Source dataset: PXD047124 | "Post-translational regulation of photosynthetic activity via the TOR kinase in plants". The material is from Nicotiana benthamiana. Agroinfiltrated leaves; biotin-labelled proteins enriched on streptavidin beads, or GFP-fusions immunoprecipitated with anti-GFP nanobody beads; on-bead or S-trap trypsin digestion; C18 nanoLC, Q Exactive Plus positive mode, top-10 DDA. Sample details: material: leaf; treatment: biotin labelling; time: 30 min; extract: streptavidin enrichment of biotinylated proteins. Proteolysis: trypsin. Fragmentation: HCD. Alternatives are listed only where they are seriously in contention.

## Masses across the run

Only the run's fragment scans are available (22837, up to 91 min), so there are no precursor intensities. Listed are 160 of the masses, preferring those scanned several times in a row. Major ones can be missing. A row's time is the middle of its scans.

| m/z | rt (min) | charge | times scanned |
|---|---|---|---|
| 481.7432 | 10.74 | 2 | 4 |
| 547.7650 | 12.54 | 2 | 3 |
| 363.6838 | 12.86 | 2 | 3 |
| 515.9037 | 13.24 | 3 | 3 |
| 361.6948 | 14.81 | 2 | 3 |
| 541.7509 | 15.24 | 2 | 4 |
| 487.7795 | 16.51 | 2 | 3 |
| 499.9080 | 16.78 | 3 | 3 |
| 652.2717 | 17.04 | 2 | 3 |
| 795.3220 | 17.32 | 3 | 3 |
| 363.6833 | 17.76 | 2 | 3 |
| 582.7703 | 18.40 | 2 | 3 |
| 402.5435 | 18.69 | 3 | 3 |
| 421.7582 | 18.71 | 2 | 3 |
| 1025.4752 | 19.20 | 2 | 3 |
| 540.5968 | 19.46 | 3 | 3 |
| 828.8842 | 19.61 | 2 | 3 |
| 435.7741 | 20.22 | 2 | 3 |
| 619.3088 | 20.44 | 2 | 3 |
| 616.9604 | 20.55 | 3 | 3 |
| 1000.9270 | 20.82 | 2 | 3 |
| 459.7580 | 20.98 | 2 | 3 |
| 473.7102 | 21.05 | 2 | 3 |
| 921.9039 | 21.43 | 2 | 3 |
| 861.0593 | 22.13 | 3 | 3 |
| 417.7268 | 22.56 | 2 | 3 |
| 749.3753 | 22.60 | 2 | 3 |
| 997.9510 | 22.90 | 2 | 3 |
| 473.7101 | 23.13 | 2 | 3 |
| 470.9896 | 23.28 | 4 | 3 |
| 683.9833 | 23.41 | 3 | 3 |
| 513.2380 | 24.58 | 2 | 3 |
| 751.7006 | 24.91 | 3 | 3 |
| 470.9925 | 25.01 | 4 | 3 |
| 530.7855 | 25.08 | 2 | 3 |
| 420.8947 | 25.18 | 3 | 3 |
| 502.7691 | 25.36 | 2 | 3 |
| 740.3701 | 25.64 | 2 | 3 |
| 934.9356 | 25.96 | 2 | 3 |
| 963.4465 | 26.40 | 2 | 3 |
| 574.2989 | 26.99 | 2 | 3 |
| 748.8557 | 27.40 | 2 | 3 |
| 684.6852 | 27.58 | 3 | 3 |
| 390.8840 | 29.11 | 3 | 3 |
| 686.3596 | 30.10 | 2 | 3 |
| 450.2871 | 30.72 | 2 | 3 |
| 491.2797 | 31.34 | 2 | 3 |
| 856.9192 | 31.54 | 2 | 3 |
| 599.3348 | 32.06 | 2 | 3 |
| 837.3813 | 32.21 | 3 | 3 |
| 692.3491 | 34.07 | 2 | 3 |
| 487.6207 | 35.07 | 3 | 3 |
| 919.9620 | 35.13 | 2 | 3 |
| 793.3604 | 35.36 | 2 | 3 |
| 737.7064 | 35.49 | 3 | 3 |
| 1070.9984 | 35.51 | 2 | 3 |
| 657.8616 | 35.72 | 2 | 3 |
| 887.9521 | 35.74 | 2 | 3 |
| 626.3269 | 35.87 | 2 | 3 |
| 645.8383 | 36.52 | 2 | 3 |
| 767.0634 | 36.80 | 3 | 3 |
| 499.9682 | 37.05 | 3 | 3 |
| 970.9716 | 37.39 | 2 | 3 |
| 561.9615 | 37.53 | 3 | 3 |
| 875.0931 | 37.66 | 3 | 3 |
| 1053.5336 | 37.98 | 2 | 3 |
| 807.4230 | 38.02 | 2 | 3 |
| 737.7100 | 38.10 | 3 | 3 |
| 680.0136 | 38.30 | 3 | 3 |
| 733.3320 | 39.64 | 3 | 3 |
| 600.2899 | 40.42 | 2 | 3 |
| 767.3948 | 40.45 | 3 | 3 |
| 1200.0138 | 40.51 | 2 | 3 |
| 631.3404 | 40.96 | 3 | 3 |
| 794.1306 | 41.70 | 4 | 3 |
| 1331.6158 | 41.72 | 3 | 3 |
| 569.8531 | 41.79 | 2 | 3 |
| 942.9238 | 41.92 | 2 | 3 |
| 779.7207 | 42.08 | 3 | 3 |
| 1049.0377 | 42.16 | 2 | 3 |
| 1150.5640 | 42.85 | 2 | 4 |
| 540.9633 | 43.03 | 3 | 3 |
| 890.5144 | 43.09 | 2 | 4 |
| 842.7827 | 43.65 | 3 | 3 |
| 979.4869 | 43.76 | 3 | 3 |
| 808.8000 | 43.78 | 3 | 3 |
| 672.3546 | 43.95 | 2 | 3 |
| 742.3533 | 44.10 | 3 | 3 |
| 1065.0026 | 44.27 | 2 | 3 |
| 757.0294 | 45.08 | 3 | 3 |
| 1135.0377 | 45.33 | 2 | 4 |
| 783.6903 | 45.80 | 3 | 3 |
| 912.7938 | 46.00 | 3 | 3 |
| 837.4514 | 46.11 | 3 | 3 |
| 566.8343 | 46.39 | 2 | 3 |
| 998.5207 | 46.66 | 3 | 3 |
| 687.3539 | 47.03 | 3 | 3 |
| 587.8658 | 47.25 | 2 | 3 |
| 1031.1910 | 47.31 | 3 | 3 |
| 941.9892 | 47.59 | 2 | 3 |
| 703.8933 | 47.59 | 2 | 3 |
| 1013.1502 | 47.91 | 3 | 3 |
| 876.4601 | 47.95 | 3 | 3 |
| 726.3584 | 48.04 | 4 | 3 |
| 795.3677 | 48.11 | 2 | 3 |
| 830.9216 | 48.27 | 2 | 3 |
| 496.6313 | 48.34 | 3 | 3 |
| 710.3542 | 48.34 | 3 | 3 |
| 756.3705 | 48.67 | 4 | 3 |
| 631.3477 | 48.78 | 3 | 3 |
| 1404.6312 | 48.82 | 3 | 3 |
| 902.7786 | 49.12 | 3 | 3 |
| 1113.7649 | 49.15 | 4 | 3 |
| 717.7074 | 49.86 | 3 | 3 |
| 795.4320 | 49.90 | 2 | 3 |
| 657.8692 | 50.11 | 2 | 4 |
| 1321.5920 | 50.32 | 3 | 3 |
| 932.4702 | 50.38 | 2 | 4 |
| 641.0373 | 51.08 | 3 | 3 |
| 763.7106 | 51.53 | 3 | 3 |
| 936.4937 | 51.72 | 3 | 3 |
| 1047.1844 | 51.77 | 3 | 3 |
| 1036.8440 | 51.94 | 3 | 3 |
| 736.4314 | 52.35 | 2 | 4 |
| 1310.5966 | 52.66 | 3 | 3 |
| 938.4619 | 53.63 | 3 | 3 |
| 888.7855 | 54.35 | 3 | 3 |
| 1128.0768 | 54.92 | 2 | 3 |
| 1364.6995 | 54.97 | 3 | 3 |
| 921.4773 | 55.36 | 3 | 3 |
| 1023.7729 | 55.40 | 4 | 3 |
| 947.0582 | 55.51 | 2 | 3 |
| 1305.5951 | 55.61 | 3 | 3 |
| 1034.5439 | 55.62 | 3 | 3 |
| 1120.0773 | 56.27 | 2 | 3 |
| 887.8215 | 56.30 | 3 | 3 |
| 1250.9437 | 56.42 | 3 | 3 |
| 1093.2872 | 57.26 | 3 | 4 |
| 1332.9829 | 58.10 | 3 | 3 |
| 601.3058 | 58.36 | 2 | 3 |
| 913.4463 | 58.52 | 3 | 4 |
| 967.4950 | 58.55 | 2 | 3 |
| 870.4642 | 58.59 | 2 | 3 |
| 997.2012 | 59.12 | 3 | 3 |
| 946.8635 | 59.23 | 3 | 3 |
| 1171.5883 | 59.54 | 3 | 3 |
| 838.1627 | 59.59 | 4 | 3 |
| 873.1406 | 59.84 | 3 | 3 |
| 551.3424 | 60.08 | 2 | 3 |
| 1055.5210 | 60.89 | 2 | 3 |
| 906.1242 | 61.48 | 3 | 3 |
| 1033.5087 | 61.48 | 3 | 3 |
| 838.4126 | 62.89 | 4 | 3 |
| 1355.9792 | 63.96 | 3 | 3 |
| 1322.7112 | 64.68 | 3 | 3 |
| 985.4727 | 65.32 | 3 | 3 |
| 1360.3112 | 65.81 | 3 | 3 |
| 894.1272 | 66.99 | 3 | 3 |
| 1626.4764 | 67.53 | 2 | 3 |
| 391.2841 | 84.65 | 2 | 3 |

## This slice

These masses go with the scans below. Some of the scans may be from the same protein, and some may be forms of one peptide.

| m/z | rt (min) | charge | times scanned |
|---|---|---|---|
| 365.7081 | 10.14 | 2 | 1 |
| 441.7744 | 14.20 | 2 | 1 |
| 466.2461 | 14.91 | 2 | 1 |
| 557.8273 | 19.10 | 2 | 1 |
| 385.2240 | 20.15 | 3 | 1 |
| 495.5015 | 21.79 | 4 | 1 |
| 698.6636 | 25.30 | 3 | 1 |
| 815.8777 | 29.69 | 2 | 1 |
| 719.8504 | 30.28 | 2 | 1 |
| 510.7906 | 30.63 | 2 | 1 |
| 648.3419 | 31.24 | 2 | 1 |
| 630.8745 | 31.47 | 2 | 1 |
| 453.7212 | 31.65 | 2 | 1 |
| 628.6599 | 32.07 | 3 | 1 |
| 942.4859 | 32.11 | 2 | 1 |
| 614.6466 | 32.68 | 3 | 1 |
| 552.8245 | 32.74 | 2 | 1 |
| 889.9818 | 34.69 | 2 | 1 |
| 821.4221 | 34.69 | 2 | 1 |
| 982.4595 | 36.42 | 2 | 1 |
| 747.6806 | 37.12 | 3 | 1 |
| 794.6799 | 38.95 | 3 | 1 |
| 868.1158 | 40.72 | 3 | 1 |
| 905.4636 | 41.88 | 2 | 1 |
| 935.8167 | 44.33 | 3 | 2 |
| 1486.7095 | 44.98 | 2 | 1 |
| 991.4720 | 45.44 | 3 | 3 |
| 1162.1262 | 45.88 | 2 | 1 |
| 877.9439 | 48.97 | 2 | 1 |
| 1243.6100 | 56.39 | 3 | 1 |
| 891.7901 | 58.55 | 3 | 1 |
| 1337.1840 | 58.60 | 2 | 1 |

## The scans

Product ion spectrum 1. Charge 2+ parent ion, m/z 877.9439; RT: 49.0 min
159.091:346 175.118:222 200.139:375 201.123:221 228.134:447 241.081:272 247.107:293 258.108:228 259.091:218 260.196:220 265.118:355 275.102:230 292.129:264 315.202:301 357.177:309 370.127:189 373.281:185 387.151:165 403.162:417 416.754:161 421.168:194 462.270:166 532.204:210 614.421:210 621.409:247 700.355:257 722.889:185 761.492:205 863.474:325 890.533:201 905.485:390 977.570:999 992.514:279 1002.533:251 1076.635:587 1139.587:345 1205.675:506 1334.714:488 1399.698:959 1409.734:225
Marked peaks: 260.196 [y2] | 373.281 [y3] | 614.421 [y5] | 761.492 [y6] | 890.533 [y7] | 977.570 [y8] | 1076.635 [y9] | 1205.675 [y10] | 1334.714 [y11] | 421.168 [b3] | 722.889 [y12-H2O++] | 275.102 [b2-H2O] | 403.162 [b3-H2O] | 532.204 [b4-H2O] | 265.118 [a2] | 241.081 [int EE-H2O] | 258.108 [int QE] | 259.091 [int EE] | 292.129 [int YQ] | 387.151 [int QEE]
Proposed sequence: EYQEEVSEFLQLIK
Est. probability: 0.99
Source protein: Glucose-6-phosphate 1-dehydrogenase (NbG6PDH-Cyto, F2Z9R1, Nicotiana benthamiana)

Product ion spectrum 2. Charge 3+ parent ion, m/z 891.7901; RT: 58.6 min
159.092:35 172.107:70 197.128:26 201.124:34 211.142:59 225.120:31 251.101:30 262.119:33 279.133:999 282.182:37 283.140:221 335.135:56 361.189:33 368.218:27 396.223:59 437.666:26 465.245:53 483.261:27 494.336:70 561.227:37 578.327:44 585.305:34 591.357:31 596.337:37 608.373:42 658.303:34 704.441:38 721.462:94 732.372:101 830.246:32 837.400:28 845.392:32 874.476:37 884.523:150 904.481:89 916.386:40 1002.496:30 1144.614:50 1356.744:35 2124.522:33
Marked peaks: 279.133 [y2] | 874.476 [y8] | 282.182 [b3] | 494.336 [b5] | 608.373 [b6] | 721.462 [b7] | 884.523 [b8] | 591.357 [b6-NH3] | 704.441 [b7-NH3] | 201.124 [int IS] | 211.142 [int PL] | 251.101 [int SY] | 283.140 [int PGQ] | 396.223 [int PGQI] | 596.337 [int PGQISL]
Proposed sequence: APLLVNIYPYFSYSGNPGQISLPY
Est. probability: 0.90
Source protein: Glucan endo-1,3-beta-glucosidase, basic vacuolar isoform GGIB50 (P23546, Nicotiana tabacum)

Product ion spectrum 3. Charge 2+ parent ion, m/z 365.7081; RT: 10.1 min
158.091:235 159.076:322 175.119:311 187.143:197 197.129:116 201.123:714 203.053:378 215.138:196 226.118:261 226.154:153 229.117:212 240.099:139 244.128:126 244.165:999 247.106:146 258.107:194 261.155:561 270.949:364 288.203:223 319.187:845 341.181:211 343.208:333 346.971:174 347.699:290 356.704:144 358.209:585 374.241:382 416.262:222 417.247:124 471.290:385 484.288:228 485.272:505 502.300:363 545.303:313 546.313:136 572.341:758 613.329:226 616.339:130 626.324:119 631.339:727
Marked peaks: 244.165 [y2] | 358.209 [y3] | 471.290 [y4] | 572.341 [y5] | 159.076 [b2] | 226.154 [y2-H2O] | 341.181 [y3-NH3] | 356.704 [parent-H2O++]
Proposed sequence: GTTINPK
Est. probability: 0.95
Source protein: Valine--tRNA ligase, mitochondrial (LOC104230233, A0A1U7X342, Nicotiana sylvestris)

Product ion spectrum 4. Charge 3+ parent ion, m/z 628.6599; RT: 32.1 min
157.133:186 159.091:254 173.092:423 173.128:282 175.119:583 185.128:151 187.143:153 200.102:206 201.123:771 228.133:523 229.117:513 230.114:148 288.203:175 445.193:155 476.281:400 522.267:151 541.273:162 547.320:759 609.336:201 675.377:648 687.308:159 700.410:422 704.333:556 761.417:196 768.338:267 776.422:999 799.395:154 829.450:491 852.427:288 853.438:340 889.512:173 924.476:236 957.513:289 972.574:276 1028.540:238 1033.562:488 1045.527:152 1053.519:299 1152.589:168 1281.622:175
Marked peaks: 175.119 [y1] | 288.203 [y2] | 476.281 [y4] | 547.320 [y5] | 675.377 [y6] | 776.422 [y7] | 889.512 [y8] | 1033.562 [y10] | 228.133 [b2] | 541.273 [b5] | 704.333 [b6] | 687.308 [b6-NH3] | 173.128 [int SL-CO] | 200.102 [int QA] | 201.123 [int SL] | 230.114 [int TQ]
Proposed sequence: VQQANYFGSLTQASTIR
Est. probability: 0.99
Source protein: Inositol-3-phosphate synthase (Q9LW96, Nicotiana tabacum)

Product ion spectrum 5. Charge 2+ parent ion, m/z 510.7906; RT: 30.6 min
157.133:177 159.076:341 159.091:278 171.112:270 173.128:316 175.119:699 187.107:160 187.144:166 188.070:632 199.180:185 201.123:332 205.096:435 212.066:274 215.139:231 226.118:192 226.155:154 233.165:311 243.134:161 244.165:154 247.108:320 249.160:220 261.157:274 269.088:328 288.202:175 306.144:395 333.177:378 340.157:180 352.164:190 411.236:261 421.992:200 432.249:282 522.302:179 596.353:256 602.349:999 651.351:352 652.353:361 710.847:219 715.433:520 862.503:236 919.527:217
Marked peaks: 333.177 [y3] | 432.249 [y4] | 602.349 [y6] | 715.433 [y7] | 862.503 [y8] | 919.527 [y9] | 159.076 [b2] | 306.144 [b3]
Proposed sequence: TGFLGIVGEK
Est. probability: 0.99
Source protein: CSC1-like protein ERD4 (LOC104230485, A0A1U7WNU7, Nicotiana sylvestris)

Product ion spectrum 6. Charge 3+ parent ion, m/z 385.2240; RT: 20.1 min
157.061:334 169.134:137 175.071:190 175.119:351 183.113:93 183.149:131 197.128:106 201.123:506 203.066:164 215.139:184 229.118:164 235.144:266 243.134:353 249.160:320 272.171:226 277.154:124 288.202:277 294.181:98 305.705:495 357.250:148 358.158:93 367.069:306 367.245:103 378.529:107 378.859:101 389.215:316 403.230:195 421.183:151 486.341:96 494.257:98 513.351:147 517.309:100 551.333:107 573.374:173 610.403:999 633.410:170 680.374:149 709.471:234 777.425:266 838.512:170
Marked peaks: 513.351 [y4] | 610.403 [y5] | 305.705 [y5++] | 709.471 [y6] | 838.512 [y7] | 203.066 [b2] | 175.071 [a2] | 358.158 [int DLE] | 367.245 [int PLR]
Proposed sequence: SDLEVPLRPK
Est. probability: 0.99
Source protein: Delta(24)-sterol reductase (LOC104247240, A0A1U7YHU9, Nicotiana sylvestris)

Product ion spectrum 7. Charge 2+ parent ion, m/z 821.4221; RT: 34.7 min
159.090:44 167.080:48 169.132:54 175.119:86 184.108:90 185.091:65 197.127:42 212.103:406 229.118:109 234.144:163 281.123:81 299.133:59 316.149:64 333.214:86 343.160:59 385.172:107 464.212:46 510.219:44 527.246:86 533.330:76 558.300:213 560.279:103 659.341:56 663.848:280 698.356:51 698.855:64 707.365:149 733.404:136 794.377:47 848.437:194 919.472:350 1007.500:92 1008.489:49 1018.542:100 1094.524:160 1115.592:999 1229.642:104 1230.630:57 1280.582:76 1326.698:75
Marked peaks: 234.144 [y2] | 333.214 [y3] | 533.330 [y5] | 733.404 [y7] | 848.437 [y8] | 919.472 [y9] | 1018.542 [y10] | 1115.592 [y11] | 558.300 [y11++] | 1229.642 [y12] | 1326.698 [y13] | 663.848 [y13++] | 707.365 [y14++] | 229.118 [b2] | 316.149 [b3] | 527.246 [b5] | 698.356 [y14-H2O++] | 698.855 [y14-NH3++] | 510.219 [b5-NH3] | 167.080 [int SP-H2O] | 169.132 [int PV-CO] | 184.108 [int PN-CO] | 185.091 [int SP] | 197.127 [int PV] | 212.103 [int PN] | 281.123 [int SPN-H2O] | 299.133 [int SPN]
Proposed sequence: LDSPNPVADAESIVSK
Est. probability: 0.99
Source protein: Probable 26S proteasome non-ATPase regulatory subunit 3 (21D7, P93768, Nicotiana tabacum)

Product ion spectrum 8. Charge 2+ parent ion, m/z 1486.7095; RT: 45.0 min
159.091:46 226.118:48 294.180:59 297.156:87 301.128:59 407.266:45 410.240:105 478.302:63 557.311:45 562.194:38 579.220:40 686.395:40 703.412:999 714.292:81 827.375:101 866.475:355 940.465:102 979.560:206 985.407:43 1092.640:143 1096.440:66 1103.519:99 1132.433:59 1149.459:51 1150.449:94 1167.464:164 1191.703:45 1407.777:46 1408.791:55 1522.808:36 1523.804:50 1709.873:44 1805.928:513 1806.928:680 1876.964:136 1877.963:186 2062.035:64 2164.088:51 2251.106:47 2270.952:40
Marked peaks: 294.180 [y2] | 407.266 [y3] | 478.302 [y4] | 703.412 [y6] | 866.475 [y7] | 979.560 [y8] | 1092.640 [y9] | 1191.703 [y10] | 1407.777 [y12] | 1522.808 [y13] | 1805.928 [y16] | 1876.964 [y17] | 2062.035 [y19] | 301.128 [b2] | 579.220 [b4] | 1096.440 [b10] | 1167.464 [b11] | 686.395 [y6-NH3] | 562.194 [b4-NH3] | 1149.459 [b11-H2O] | 1150.449 [b11-NH3] | 226.118 [int PQ] | 297.156 [int QAP] | 410.240 [int PQAI] | 557.311 [int PQAIF] | 159.091 [immonium W] | 1408.791 [y12 isotope] | 1523.804 [y13 isotope] | 1806.928 [y16 isotope] | 1877.963 [y17 isotope]
Proposed sequence: WNYDGSSTGQAPGEDSEVILYPQAIFK
Est. probability: 0.90
Source protein: Glutamine synthetase (LOC107766022, A0A1S3XKM0, Nicotiana tabacum)

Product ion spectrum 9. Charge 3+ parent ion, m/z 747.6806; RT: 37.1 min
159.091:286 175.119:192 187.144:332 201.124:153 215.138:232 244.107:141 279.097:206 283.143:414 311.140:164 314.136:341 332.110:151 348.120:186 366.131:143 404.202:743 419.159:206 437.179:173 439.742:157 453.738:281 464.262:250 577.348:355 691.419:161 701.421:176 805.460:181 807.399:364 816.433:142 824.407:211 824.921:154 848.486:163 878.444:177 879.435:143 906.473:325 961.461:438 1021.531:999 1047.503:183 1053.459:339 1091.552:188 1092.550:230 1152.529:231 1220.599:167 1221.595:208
Marked peaks: 187.144 [y3++] | 701.421 [y6] | 848.486 [y7] | 1091.552 [y9] | 824.407 [y14++] | 1092.550 [y9 isotope]
Proposed sequence: FDDTNPDKESNEFVDNLLK at M+1
Est. probability: 0.30
Other possibilities: FDDTN[Deamidated]PDKESNEFVDNLLK [0.30]; FDDTNPDKESN[Deamidated]EFVDNLLK [0.05]
Source protein: glutamate--tRNA ligase (LOC104240944, A0A1U7XT83, Nicotiana sylvestris), if the peptide is right

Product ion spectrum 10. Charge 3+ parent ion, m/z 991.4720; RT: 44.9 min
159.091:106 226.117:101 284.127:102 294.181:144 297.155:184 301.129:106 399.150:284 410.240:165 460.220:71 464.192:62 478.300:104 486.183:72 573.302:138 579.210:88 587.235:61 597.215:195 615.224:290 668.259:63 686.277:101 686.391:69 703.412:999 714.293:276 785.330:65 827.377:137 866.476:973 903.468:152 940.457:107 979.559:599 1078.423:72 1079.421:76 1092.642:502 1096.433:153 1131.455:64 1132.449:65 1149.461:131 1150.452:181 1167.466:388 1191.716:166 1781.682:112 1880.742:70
The same neutral mass as scan 8, at another charge and at about the same time. Recurring here: scan 8's b11, y2, y4, y6, y7, y8, y9 and y10.
Marked peaks: 294.181 [y2] | 478.300 [y4] | 703.412 [y6] | 866.476 [y7] | 979.559 [y8] | 1092.642 [y9] | 1191.716 [y10] | 903.468 [y16++] | 301.129 [b2] | 464.192 [b3] | 1096.433 [b10] | 1167.466 [b11] | 1781.682 [b17] | 1880.742 [b18] | 686.391 [y6-NH3] | 1078.423 [b10-H2O] | 1149.461 [b11-H2O] | 1150.452 [b11-NH3] | 226.117 [int PQ] | 297.155 [int QAP] | 399.150 [int PGED] | 410.240 [int PQAI] | 460.220 [int YPQA] | 486.183 [int PGEDS] | 615.224 [int PGEDSE] | 159.091 [immonium W] | 1079.421 [b10-H2O isotope]
Proposed sequence: WNYDGSSTGQAPGEDSEVILYPQAIFK
Est. probability: 0.90
Source protein: Glutamine synthetase (LOC107766022, A0A1S3XKM0, Nicotiana tabacum)

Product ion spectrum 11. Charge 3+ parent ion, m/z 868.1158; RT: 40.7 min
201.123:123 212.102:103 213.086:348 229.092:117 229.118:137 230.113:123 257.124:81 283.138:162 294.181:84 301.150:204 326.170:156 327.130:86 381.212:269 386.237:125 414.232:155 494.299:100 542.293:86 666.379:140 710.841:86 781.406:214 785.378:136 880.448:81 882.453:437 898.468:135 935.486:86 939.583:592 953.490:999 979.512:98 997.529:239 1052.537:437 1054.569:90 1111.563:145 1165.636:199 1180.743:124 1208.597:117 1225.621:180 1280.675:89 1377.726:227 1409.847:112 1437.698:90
Marked peaks: nothing assigned
Proposed sequence: unassigned

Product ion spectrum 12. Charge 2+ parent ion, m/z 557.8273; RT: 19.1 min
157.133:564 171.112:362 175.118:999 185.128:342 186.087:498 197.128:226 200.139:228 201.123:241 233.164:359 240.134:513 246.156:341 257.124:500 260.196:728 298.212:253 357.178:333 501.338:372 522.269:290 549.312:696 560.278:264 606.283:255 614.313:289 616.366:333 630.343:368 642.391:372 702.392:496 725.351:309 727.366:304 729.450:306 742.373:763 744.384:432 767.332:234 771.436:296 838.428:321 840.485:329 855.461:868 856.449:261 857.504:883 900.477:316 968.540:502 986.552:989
Marked peaks: 260.196 [y2] | 501.338 [y4] | 616.366 [y5] | 729.450 [y6] | 857.504 [y7] | 986.552 [y8] | 614.313 [b5] | 742.373 [b6] | 855.461 [b7] | 968.540 [b8] | 840.485 [y7-NH3] | 240.134 [b2-H2O] | 725.351 [b6-NH3] | 838.428 [b7-NH3] | 549.312 [parent-NH3++] | 357.178 [int QID]
Proposed sequence: KEQIDQIIK
Est. probability: 0.99
Source protein: Inositol-3-phosphate synthase (Q9LW96, Nicotiana tabacum)

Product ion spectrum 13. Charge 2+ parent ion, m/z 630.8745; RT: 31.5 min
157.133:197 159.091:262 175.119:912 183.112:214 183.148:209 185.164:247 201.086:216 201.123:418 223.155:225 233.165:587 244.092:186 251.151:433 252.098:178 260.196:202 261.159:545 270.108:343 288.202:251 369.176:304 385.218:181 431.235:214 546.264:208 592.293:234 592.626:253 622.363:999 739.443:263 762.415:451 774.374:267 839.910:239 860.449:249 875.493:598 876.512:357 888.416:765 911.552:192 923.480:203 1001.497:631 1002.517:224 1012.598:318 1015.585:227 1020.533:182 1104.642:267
Marked peaks: 175.119 [y1] | 1104.642 [y9] | 385.218 [b3] | 739.443 [b6] | 1015.585 [b8] | 622.363 [parent-NH3++]
Proposed sequence: RVELLQLYAR
Est. probability: 0.99
Source protein: ATP citrate synthase (LOC104238819, A0A1U7XHS1, Nicotiana sylvestris)

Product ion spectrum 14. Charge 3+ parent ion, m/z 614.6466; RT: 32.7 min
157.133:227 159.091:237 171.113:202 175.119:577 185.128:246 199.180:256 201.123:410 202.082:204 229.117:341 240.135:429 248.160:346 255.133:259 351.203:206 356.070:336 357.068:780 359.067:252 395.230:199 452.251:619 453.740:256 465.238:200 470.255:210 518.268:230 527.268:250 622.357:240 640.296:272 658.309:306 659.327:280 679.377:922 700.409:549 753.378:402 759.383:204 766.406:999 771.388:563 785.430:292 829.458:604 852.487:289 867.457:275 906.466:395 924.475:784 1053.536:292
Marked peaks: 248.160 [y2] | 395.230 [y3] | 452.251 [y4] | 622.357 [y6] | 679.377 [y7] | 766.406 [y8] | 867.457 [y9] | 924.475 [y10] | 658.309 [b6] | 771.388 [b7] | 906.466 [y10-H2O] | 453.740 [y10-H2O++] | 1053.536 [y11-H2O] | 527.268 [y11-H2O++] | 240.135 [b2-H2O] | 640.296 [b6-H2O] | 753.378 [b7-H2O] | 171.113 [int GI] | 201.123 [int VE-CO] | 202.082 [int SGG] | 229.117 [int VE]
Proposed sequence: EKVEDGIFGTSGGIGFTK
Est. probability: 0.99
Source protein: Photosystem II 22 kDa protein, chloroplastic (psbS1, Q2LAH0, Nicotiana benthamiana)

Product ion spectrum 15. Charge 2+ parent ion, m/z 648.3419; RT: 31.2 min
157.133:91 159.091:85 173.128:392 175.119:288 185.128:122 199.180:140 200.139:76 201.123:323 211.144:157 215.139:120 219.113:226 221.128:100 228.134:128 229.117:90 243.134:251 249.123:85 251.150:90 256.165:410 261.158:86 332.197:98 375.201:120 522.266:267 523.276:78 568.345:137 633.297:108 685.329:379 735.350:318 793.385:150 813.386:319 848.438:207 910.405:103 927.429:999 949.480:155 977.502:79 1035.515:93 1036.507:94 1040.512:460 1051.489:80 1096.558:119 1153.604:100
Marked peaks: 175.119 [y1] | 375.201 [y3] | 522.266 [y4] | 685.329 [y5] | 813.386 [y6] | 927.429 [y7] | 1040.512 [y8] | 1153.604 [y9] | 256.165 [b3] | 910.405 [y7-NH3] | 157.133 [int AL-CO] | 185.128 [int AL] | 200.139 [int LN-CO] | 219.113 [int FA] | 228.134 [int LN]
Proposed sequence: AALLNQYFAER
Est. probability: 0.99
Source protein: glutamate--tRNA ligase (LOC104240944, A0A1U7XT83, Nicotiana sylvestris)

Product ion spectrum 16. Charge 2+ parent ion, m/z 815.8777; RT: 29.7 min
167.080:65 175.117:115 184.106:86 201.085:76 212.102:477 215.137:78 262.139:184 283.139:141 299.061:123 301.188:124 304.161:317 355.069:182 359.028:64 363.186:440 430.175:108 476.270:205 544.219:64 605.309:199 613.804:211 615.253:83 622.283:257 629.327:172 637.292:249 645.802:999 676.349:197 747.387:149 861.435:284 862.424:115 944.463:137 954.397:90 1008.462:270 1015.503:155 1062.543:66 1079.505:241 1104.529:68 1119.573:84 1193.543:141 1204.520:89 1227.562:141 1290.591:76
Marked peaks: 262.139 [y2] | 363.186 [y3] | 476.270 [y4] | 605.309 [y5] | 676.349 [y6] | 747.387 [y7] | 861.435 [y8] | 1008.462 [y9] | 1079.505 [y10] | 1193.543 [y11] | 1290.591 [y12] | 645.802 [y12++] | 944.463 [y9-CH4SO] | 1015.503 [y10-CH4SO] | 613.804 [y12-CH4SO++] | 637.292 [y12-NH3++] | 184.106 [int PN-CO] | 201.085 [int AE] | 212.102 [int PN] | 215.137 [int IT] | 283.139 [int PNA] | 430.175 [int PNAM[Oxidation]] | 544.219 [int PNAM[Oxidation]N] | 615.253 [int PNAM[Oxidation]NA]
Proposed sequence: QDPPNAM[Oxidation]NAAEITDK
Est. probability: 0.90
Source protein: a variant or close relative of ADP-ribosylation factor (LOC104211668, A0A1U7VB63, Nicotiana sylvestris)

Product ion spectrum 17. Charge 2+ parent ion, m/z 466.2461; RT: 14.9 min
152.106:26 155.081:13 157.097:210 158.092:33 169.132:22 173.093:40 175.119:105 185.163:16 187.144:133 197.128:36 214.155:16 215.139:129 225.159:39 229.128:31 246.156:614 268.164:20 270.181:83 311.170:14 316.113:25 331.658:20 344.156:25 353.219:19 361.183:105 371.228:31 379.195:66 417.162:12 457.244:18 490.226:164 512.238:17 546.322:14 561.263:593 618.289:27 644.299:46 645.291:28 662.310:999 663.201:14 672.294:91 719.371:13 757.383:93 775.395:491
Marked peaks: 175.119 [y1] | 246.156 [y2] | 361.183 [y3] | 490.226 [y4] | 561.263 [y5] | 662.310 [y6] | 331.658 [y6++] | 775.395 [y7] | 157.097 [b2] | 270.181 [b3] | 371.228 [b4] | 158.092 [y1-NH3] | 229.128 [y2-NH3] | 344.156 [y3-NH3] | 644.299 [y6-H2O] | 379.195 [y7-H2O++] | 353.219 [b4-H2O] | 457.244 [parent-H2O++] | 155.081 [int TA-H2O] | 173.093 [int TA] | 187.144 [int LT-CO] | 197.128 [int LT-H2O] | 215.139 [int LT] | 316.113 [int AED] | 417.162 [int TAED]
Proposed sequence: GVLTAEDAR
Est. probability: 0.99
Source protein: (S)-2-hydroxy-acid oxidase (LOC104245167, A0A1U7YAR6, Nicotiana sylvestris)

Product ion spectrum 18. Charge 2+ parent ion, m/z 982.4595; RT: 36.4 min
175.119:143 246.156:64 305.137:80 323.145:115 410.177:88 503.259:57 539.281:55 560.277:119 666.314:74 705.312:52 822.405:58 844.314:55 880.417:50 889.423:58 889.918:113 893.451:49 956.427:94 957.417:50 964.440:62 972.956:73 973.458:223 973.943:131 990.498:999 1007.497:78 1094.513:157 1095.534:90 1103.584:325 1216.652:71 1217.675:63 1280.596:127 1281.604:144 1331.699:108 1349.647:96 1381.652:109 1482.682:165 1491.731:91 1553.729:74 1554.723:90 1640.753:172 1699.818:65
Marked peaks: 175.119 [y1] | 666.314 [y5] | 893.451 [y7] | 990.498 [y8] | 1103.584 [y9] | 1216.652 [y10] | 1331.699 [y11] | 1491.731 [y12] | 844.314 [b8-NH3] | 956.427 [b9-H2O] | 1280.596 [b12-H2O] | 973.458 [parent-H2O++] | 973.943 [parent-NH3++] | 1281.604 [b12-H2O isotope]
Proposed sequence: TAGENC[Carbamidomethyl]DILPNLNFETR
Est. probability: 0.99
Source protein: Methyltransferase (LOC104213645, A0A1U7VHZ1, Nicotiana sylvestris)
Apparently also in the isolation window: NAHSATTWSGQYVGGAEAR [z=2] - 246.156 [y2] | 323.145 [b3] | 410.177 [b4] | 503.259 [y5] | 560.277 [y6] | 1007.497 [y10] | 1381.652 [y13] | 1553.729 [y15]

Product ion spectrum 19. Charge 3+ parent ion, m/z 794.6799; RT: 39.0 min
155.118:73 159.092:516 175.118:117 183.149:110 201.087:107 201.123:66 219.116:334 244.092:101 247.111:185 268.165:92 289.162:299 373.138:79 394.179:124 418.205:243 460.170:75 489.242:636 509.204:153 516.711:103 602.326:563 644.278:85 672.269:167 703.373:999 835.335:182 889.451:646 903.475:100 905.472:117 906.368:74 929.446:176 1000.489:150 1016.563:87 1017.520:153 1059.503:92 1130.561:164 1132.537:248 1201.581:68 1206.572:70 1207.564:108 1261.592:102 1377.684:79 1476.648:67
Marked peaks: 175.118 [y1] | 289.162 [y2] | 418.205 [y3] | 489.242 [y4] | 602.326 [y5] | 703.373 [y6] | 889.451 [y7] | 1017.520 [y8] | 1132.537 [y9] | 1261.592 [y10] | 247.111 [b2] | 394.179 [b3] | 509.204 [b4] | 672.269 [b5] | 835.335 [b6] | 906.368 [b7] | 1000.489 [y8-NH3] | 219.116 [a2] | 644.278 [a5] | 201.087 [int AE] | 244.092 [int DQ] | 373.138 [int EDQ] | 159.092 [immonium W]
Proposed sequence: M[Oxidation]VFDYYASGAEDQWTLAENR
Est. probability: 0.99
Source protein: (S)-2-hydroxy-acid oxidase (LOC104245167, A0A1U7YAR6, Nicotiana sylvestris)

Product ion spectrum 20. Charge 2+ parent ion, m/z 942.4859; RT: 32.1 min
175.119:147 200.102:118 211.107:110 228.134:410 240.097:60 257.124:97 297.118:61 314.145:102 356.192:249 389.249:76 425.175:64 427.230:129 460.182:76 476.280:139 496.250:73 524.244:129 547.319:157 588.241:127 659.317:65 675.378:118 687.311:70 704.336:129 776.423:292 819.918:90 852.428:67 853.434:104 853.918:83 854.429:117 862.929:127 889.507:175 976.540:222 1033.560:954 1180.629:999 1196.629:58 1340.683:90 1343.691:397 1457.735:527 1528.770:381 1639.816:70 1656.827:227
Same neutral mass as scan 4, at another charge and at about the same time. Recurring here: that scan's b6, y1, y4, y5, y6, y7, y8 and y10.
Marked peaks: 175.119 [y1] | 389.249 [y3] | 476.280 [y4] | 547.319 [y5] | 675.378 [y6] | 776.423 [y7] | 889.507 [y8] | 976.540 [y9] | 1033.560 [y10] | 1180.629 [y11] | 1343.691 [y12] | 1457.735 [y13] | 1528.770 [y14] | 1656.827 [y15] | 228.134 [b2] | 356.192 [b3] | 427.230 [b4] | 704.336 [b6] | 1639.816 [y15-NH3] | 819.918 [y15-H2O++] | 211.107 [b2-NH3] | 524.244 [b5-NH3] | 687.311 [b6-NH3] | 200.102 [int QA] | 257.124 [int QQ] | 314.145 [int QAN]
Proposed sequence: VQQANYFGSLTQASTIR
Est. probability: 0.99
Source protein: Inositol-3-phosphate synthase (Q9LW96, Nicotiana tabacum)

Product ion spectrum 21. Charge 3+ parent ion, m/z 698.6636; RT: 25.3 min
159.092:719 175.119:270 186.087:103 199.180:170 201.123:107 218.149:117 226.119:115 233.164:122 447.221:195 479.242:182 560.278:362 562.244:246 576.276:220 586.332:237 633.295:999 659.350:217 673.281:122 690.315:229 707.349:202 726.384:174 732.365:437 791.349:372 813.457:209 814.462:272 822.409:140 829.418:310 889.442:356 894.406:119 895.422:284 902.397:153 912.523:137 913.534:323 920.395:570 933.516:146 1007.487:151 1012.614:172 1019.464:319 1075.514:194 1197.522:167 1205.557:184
Marked peaks: 218.149 [y2] | 447.221 [y5] | 562.244 [y6] | 690.315 [y7] | 791.349 [y8] | 920.395 [y9] | 1019.464 [y10] | 1205.557 [y11] | 726.384 [b7] | 889.442 [b8] | 1075.514 [b9] | 201.123 [y2-NH3] | 673.281 [y7-NH3] | 902.397 [y9-H2O] | 159.092 [immonium W]
Proposed sequence: ADKPSNLYWVETQDGGDAK
Est. probability: 0.99
Source protein: Probable glutamyl endopeptidase, chloroplastic (LOC104224688, A0A1U7W3Q2, Nicotiana sylvestris)

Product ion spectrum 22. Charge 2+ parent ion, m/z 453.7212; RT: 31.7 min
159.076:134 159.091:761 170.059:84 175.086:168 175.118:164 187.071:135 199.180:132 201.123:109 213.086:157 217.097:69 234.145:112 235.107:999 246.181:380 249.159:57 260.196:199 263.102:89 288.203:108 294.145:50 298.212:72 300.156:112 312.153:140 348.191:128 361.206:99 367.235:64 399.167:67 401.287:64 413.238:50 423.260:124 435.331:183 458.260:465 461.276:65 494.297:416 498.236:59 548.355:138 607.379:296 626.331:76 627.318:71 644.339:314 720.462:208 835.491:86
Marked peaks: 246.181 [y2] | 361.206 [y3] | 458.260 [y4] | 644.339 [y5] | 263.102 [b2] | 626.331 [y5-H2O] | 627.318 [y5-NH3] | 235.107 [a2] | 213.086 [int PD] | 312.153 [int PDV] | 399.167 [int WPD] | 498.236 [int WPDV] | 159.091 [immonium W]
Proposed sequence: DFWPDVK
Est. probability: 0.95
Source protein: Glucan endo-1,3-beta-glucosidase, basic vacuolar isoform GGIB50 (P23546, Nicotiana tabacum)
Apparently also in the isolation window: ADLIAYLK [z=2] - 187.071 [b2] | 260.196 [y2] | 300.156 [b3] | 413.238 [b4] | 423.260 [y3] | 494.297 [y4] | 607.379 [y5] | 720.462 [y6] | 835.491 [y7]

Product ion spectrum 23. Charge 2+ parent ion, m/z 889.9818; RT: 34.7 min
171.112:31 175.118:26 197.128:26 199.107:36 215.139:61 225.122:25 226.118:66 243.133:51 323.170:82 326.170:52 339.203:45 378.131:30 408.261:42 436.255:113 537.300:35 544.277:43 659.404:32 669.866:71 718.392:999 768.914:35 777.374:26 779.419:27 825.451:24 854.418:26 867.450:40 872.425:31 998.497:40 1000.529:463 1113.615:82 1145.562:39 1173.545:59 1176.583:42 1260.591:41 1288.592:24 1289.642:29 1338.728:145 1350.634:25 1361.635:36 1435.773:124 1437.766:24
Marked peaks: 659.404 [y6] | 1000.529 [y9] | 1113.615 [y10] | 1338.728 [y12] | 669.866 [y12++] | 1435.773 [y13] | 718.392 [y13++] | 768.914 [y14++] | 825.451 [y15++] | 243.133 [b2] | 779.419 [b7] | 225.122 [b2-H2O] | 326.170 [b3-H2O] | 215.139 [a2] | 171.112 [int TP-CO] | 199.107 [int TP] | 226.118 [int PQ] | 323.170 [int PPQ] | 339.203 [int PQI] | 436.255 [int PPQI]
Proposed sequence: EITPPQIPEDLNTAIK
Est. probability: 0.90
Source protein: ATP citrate synthase (LOC104238819, A0A1U7XHS1, Nicotiana sylvestris)

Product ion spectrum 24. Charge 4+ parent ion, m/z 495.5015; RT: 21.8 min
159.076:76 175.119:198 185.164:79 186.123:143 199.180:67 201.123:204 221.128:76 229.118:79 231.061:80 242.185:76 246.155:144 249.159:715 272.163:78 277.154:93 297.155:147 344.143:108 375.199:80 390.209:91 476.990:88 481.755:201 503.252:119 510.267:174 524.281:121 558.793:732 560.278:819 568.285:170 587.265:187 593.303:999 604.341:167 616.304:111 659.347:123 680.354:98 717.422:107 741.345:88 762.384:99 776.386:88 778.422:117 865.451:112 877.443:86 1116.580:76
Marked peaks: 175.119 [y1] | 246.155 [y2] | 593.303 [y5] | 297.155 [y5++] | 778.422 [y7] | 865.451 [y8] | 481.755 [y9++] | 510.267 [y10++] | 1116.580 [y11] | 558.793 [y11++] | 616.304 [y12++] | 680.354 [y13++] | 568.285 [y16+++] | 277.154 [b2] | 249.159 [a2] | 159.076 [int SA] | 186.123 [int GK] | 201.123 [int ID-CO] | 229.118 [int ID] | 231.061 [int DD] | 242.185 [int LK] | 344.143 [int IDD] | 524.281 [int PGPSGK]
Proposed sequence: YIDDLKDPGPSGKPYSAR
Est. probability: 0.99
Source protein: fructose-bisphosphatase (LOC104232283, A0A1U7WV18, Nicotiana sylvestris)

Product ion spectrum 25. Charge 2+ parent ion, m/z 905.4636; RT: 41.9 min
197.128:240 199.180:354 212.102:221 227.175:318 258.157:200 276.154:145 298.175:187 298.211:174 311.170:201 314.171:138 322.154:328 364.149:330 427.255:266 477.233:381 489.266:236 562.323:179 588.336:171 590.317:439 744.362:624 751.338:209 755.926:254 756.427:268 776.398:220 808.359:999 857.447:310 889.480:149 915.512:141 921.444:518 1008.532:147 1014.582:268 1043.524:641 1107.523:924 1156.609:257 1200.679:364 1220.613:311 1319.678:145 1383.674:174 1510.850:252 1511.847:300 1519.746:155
Marked peaks: 322.154 [y2] | 751.338 [y7] | 808.359 [y8] | 921.444 [y9] | 1107.523 [y10] | 1220.613 [y11] | 1383.674 [y12] | 227.175 [b2] | 298.211 [b3] | 427.255 [b4] | 590.317 [b5] | 889.480 [b7] | 258.157 [y2-CH4SO] | 744.362 [y8-CH4SO] | 857.447 [y9-CH4SO] | 1043.524 [y10-CH4SO] | 1156.609 [y11-CH4SO] | 1319.678 [y12-CH4SO] | 1519.746 [y14-CH4SO] | 199.180 [a2] | 562.323 [a5] | 314.171 [int IAE] | 364.149 [int AEY] | 477.233 [int IAEY]
Proposed sequence: IIAEYIWIGGSGIDM[Oxidation]R
Est. probability: 0.98
Source protein: Glutamine synthetase (LOC107766022, A0A1S3XKM0, Nicotiana tabacum)
Apparently also in the isolation window: VPTPNVSVVDLVVNVEK [z=2] - 197.128 [b2] | 276.154 [y2] | 298.175 [b3] | 489.266 [y4] | 588.336 [y5] | 915.512 [y8] | 1008.532 [b10] | 1014.582 [y9] | 1200.679 [y11] | 1510.850 [y14]

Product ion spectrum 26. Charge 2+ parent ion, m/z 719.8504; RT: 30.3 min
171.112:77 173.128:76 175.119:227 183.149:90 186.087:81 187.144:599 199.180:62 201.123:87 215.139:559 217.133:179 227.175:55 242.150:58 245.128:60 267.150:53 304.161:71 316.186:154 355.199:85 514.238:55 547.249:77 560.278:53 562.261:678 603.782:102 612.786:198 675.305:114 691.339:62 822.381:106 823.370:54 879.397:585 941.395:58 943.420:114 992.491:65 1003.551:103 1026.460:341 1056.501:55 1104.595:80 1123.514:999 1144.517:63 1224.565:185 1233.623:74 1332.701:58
Marked peaks: 175.119 [y1] | 304.161 [y2] | 547.249 [y4] | 675.305 [y5] | 822.381 [y6] | 879.397 [y7] | 1026.460 [y8] | 1123.514 [y9] | 562.261 [y9++] | 1224.565 [y10] | 612.786 [y10++] | 215.139 [b2] | 316.186 [b3] | 603.782 [y10-H2O++] | 187.144 [a2] | 217.133 [int PF-CO] | 245.128 [int PF]
Proposed sequence: TLTPFGFQNEER
Est. probability: 0.99
Source protein: Probable glutamyl endopeptidase, chloroplastic (LOC104224688, A0A1U7W3Q2, Nicotiana sylvestris)

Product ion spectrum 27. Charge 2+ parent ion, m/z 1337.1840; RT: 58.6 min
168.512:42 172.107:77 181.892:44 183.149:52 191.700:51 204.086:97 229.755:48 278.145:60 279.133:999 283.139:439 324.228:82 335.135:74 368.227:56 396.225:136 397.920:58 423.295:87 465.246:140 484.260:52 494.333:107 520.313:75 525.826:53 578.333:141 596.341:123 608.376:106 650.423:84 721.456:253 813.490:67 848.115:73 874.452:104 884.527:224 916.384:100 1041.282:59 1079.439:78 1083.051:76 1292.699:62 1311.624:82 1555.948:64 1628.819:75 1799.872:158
The same neutral mass as scan 2, at another charge and at about the same time. Recurring here: scan 2's b5, b6, b7, b8 and y2.
Marked peaks: 279.133 [y2] | 874.452 [y8] | 494.333 [b5] | 608.376 [b6] | 721.456 [b7] | 884.527 [b8] | 1628.819 [b14] | 1799.872 [b16] | 283.139 [int PGQ] | 324.228 [int PLL] | 396.225 [int PGQI] | 423.295 [int PLLV] | 596.341 [int PGQISL] | 650.423 [int PLLVNI]
Proposed sequence: APLLVNIYPYFSYSGNPGQISLPY
Est. probability: 0.90
Source protein: Glucan endo-1,3-beta-glucosidase, basic vacuolar isoform GGIB50 (P23546, Nicotiana tabacum)

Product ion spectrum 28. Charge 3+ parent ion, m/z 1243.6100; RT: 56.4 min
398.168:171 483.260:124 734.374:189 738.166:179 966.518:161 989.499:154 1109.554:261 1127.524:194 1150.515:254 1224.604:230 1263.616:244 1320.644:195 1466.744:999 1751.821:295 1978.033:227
Marked peaks: 734.374 [y7] | 1109.554 [y10] | 1466.744 [y13] | 1150.515 [b10] | 1263.616 [b11] | 398.168 [int PEGN]
Proposed sequence: KEDDGDTYLLLNGSGATPEGNIPFLDLFDINTGSK at M+2
Est. probability: 0.35
Other possibilities: KEDDGDTYLLLN[Deamidated]GSGATPEGNIPFLDLFDINTGSK at M+1 [0.15]; KEDDGDTYLLLNGSGATPEGN[Deamidated]IPFLDLFDINTGSK at M+1 [0.10]
Source protein: Probable glutamyl endopeptidase, chloroplastic (LOC104224688, A0A1U7W3Q2, Nicotiana sylvestris), if the peptide is right

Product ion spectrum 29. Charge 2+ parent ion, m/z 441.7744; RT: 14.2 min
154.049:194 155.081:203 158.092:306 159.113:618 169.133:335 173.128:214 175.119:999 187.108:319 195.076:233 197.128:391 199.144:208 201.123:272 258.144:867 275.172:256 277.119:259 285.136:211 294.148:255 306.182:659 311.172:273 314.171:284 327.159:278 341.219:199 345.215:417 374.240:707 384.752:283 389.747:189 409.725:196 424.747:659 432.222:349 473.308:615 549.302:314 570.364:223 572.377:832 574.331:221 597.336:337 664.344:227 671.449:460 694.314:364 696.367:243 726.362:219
Marked peaks: 275.172 [y2] | 374.240 [y3] | 473.308 [y4] | 572.377 [y5] | 671.449 [y6] | 384.752 [y7++] | 311.172 [b3] | 258.144 [y2-NH3] | 195.076 [b2-NH3] | 294.148 [b3-NH3]
Proposed sequence: NPVVVVQK
Est. probability: 0.99
Source protein: Uncharacterized protein LOC104217073 isoform X1 (LOC104217073, A0A1U7VBY9, Nicotiana sylvestris)

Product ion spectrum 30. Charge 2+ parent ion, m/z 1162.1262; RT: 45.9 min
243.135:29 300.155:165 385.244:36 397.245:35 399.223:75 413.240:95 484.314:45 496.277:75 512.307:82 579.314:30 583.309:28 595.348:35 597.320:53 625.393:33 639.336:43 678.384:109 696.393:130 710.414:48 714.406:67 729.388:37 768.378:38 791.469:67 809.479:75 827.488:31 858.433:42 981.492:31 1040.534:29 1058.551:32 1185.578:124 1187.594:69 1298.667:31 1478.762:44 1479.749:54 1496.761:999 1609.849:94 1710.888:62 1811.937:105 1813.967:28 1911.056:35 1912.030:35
Marked peaks: 639.336 [y5] | 768.378 [y6] | 981.492 [y8] | 1185.578 [y10] | 1298.667 [y11] | 1496.761 [y13] | 1609.849 [y14] | 1710.888 [y15] | 1811.937 [y16] | 300.155 [b3] | 413.240 [b4] | 512.307 [b5] | 714.406 [b7] | 827.488 [b8] | 1478.762 [y13-H2O] | 1479.749 [y13-NH3] | 595.348 [b6-H2O] | 696.393 [b7-H2O] | 809.479 [b8-H2O] | 385.244 [a4] | 484.314 [a5] | 243.135 [int EI] | 399.223 [int GEIV]
Proposed sequence: LGEIVTTIPTIGFNVETVEYK
Est. probability: 0.99
Source protein: ADP-ribosylation factor (LOC104211668, A0A1U7VB63, Nicotiana sylvestris)

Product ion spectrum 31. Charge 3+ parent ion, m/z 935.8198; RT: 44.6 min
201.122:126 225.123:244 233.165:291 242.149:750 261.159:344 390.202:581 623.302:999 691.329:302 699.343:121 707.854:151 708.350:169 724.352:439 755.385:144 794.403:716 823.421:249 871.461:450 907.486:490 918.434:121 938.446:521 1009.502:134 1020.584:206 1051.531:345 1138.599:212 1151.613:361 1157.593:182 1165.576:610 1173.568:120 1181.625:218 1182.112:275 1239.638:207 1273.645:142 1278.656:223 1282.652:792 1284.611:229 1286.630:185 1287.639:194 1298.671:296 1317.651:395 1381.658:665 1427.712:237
Marked peaks: 623.302 [y5] | 724.352 [y6] | 823.421 [y7] | 938.446 [y8] | 1051.531 [y9] | 1165.576 [y10] | 1278.656 [y11] | 1181.625 [y21++] | 1282.652 [y23++] | 242.149 [b2] | 1157.593 [b11] | 1286.630 [b12] | 707.854 [b13++] | 1273.645 [y23-H2O++] | 225.123 [b2-NH3] | 699.343 [b13-NH3++] | 755.385 [b14-H2O++] | 201.122 [int TV] | 708.350 [b13++ isotope] | 1287.639 [b12 isotope]
Proposed sequence: LQSDSGTVNRVEQLLNLDVTPYTDK
Est. probability: 0.90
Source protein: Glutamine synthetase (LOC107766022, A0A1S3XKM0, Nicotiana tabacum)

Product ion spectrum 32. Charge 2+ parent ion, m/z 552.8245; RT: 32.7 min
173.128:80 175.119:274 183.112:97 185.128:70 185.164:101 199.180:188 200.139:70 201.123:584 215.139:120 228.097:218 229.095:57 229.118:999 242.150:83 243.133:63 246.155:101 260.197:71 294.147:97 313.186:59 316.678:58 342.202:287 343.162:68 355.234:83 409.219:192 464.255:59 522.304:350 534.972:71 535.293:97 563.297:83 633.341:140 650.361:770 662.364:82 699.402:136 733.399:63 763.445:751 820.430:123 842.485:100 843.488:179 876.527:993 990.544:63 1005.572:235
Marked peaks: 175.119 [y1] | 246.155 [y2] | 409.219 [y3] | 522.304 [y4] | 650.361 [y5] | 763.445 [y6] | 876.527 [y7] | 1005.572 [y8] | 229.118 [b2] | 342.202 [b3] | 201.123 [a2] | 215.139 [int EL-CO] | 242.150 [int LQ] | 243.133 [int EL] | 355.234 [int LLQ]
Proposed sequence: VELLQLYAR
Est. probability: 0.99
Source protein: ATP citrate synthase (LOC104238819, A0A1U7XHS1, Nicotiana sylvestris)

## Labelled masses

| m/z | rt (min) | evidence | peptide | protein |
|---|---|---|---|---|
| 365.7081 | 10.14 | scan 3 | GTTINPK | Valine--tRNA ligase, mitochondrial (A0A1U7X342) |
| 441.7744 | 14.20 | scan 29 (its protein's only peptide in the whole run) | NPVVVVQK | Uncharacterized protein LOC104217073 isoform X1 (A0A1U7VBY9) (rests on one peptide) |
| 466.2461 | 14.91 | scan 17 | GVLTAEDAR | (S)-2-hydroxy-acid oxidase (A0A1U7YAR6) |
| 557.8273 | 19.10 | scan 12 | KEQIDQIIK | Inositol-3-phosphate synthase (Q9LW96) |
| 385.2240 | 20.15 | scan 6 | SDLEVPLRPK | Delta(24)-sterol reductase (A0A1U7YHU9) |
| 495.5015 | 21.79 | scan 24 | YIDDLKDPGPSGKPYSAR | fructose-bisphosphatase (A0A1U7WV18) |
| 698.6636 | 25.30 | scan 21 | ADKPSNLYWVETQDGGDAK | Probable glutamyl endopeptidase, chloroplastic (A0A1U7W3Q2) |
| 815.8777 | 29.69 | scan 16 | QDPPNAM[Oxidation]NAAEITDK | a variant or close relative of ADP-ribosylation factor (A0A1U7VB63) |
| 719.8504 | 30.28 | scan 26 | TLTPFGFQNEER | Probable glutamyl endopeptidase, chloroplastic (A0A1U7W3Q2) |
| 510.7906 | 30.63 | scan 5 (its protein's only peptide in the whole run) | TGFLGIVGEK | CSC1-like protein ERD4 (A0A1U7WNU7) (rests on one peptide) |
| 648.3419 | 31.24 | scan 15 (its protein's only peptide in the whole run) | AALLNQYFAER | glutamate--tRNA ligase (A0A1U7XT83) (rests on one peptide) |
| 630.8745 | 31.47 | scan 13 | RVELLQLYAR | ATP citrate synthase (A0A1U7XHS1) |
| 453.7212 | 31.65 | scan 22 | DFWPDVK | Glucan endo-1,3-beta-glucosidase, basic vacuolar isoform GGIB50 (P23546) |
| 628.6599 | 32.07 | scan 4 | VQQANYFGSLTQASTIR | Inositol-3-phosphate synthase (Q9LW96) |
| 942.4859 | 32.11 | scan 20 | VQQANYFGSLTQASTIR | Inositol-3-phosphate synthase (Q9LW96) |
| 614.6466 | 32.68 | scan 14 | EKVEDGIFGTSGGIGFTK | psbS1 |
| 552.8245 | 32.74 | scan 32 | VELLQLYAR | ATP citrate synthase (A0A1U7XHS1) |
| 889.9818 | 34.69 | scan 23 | EITPPQIPEDLNTAIK | ATP citrate synthase (A0A1U7XHS1) |
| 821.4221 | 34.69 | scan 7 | LDSPNPVADAESIVSK | 21D7 |
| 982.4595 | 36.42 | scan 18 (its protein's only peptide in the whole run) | TAGENC[Carbamidomethyl]DILPNLNFETR | Methyltransferase (A0A1U7VHZ1) (rests on one peptide) |
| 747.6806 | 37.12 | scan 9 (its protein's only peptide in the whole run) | FDDTNPDKESNEFVDNLLK at M+1 (only a guess) | glutamate--tRNA ligase (A0A1U7XT83), if the peptide is right (rests on one peptide) |
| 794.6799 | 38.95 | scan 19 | M[Oxidation]VFDYYASGAEDQWTLAENR | (S)-2-hydroxy-acid oxidase (A0A1U7YAR6) |
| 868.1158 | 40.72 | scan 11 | unassigned | - |
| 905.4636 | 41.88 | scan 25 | IIAEYIWIGGSGIDM[Oxidation]R | Glutamine synthetase (A0A1S3XKM0) |
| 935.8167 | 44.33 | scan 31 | LQSDSGTVNRVEQLLNLDVTPYTDK | Glutamine synthetase (A0A1S3XKM0) |
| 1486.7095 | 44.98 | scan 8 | WNYDGSSTGQAPGEDSEVILYPQAIFK | Glutamine synthetase (A0A1S3XKM0) |
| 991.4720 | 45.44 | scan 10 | WNYDGSSTGQAPGEDSEVILYPQAIFK | Glutamine synthetase (A0A1S3XKM0) |
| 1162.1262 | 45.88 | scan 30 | LGEIVTTIPTIGFNVETVEYK | ADP-ribosylation factor (A0A1U7VB63) |
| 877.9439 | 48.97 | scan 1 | EYQEEVSEFLQLIK | NbG6PDH-Cyto |
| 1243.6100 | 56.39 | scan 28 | KEDDGDTYLLLNGSGATPEGNIPFLDLFDINTGSK at M+2 (only a guess) | Probable glutamyl endopeptidase, chloroplastic (A0A1U7W3Q2), if the peptide is right |
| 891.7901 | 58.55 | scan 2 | APLLVNIYPYFSYSGNPGQISLPY | Glucan endo-1,3-beta-glucosidase, basic vacuolar isoform GGIB50 (P23546) |
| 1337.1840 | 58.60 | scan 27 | APLLVNIYPYFSYSGNPGQISLPY | Glucan endo-1,3-beta-glucosidase, basic vacuolar isoform GGIB50 (P23546) |

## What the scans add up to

- Scans 2, 22 and 27: 2 peptides of Glucan endo-1,3-beta-glucosidase, basic vacuolar isoform GGIB50 (P23546, Nicotiana tabacum). These scans cover residues 113-119 and 204-227 of its 370 residues.
- Scans 4, 12 and 20: 2 peptides of Inositol-3-phosphate synthase (Q9LW96, Nicotiana tabacum). These scans cover residues 96-112 and 203-211 of its 510 residues.
- Scans 8, 10, 25 and 31: 3 peptides of Glutamine synthetase (LOC107766022, A0A1S3XKM0, Nicotiana tabacum). These scans cover residues 54-94 and 113-139 of its 432 residues.
- Scans 13, 23 and 32: 3 peptides of ATP citrate synthase (LOC104238819, A0A1U7XHS1, Nicotiana sylvestris). These scans cover residues 328-343 and 499-508 of its 608 residues.
- Scans 16 and 30: 2 peptides of ADP-ribosylation factor (LOC104211668, A0A1U7VB63, Nicotiana sylvestris) or of its close relatives.
- Scans 17 and 19: 2 peptides of (S)-2-hydroxy-acid oxidase (LOC104245167, A0A1U7YAR6, Nicotiana sylvestris). These scans cover residues 21-40 and 232-240 of its 371 residues.
- Scans 21 and 26: 2 peptides of Probable glutamyl endopeptidase, chloroplastic (LOC104224688, A0A1U7W3Q2, Nicotiana sylvestris). These scans cover residues 421-439 and 810-821 of its 975 residues. Scan 28 may belong here too.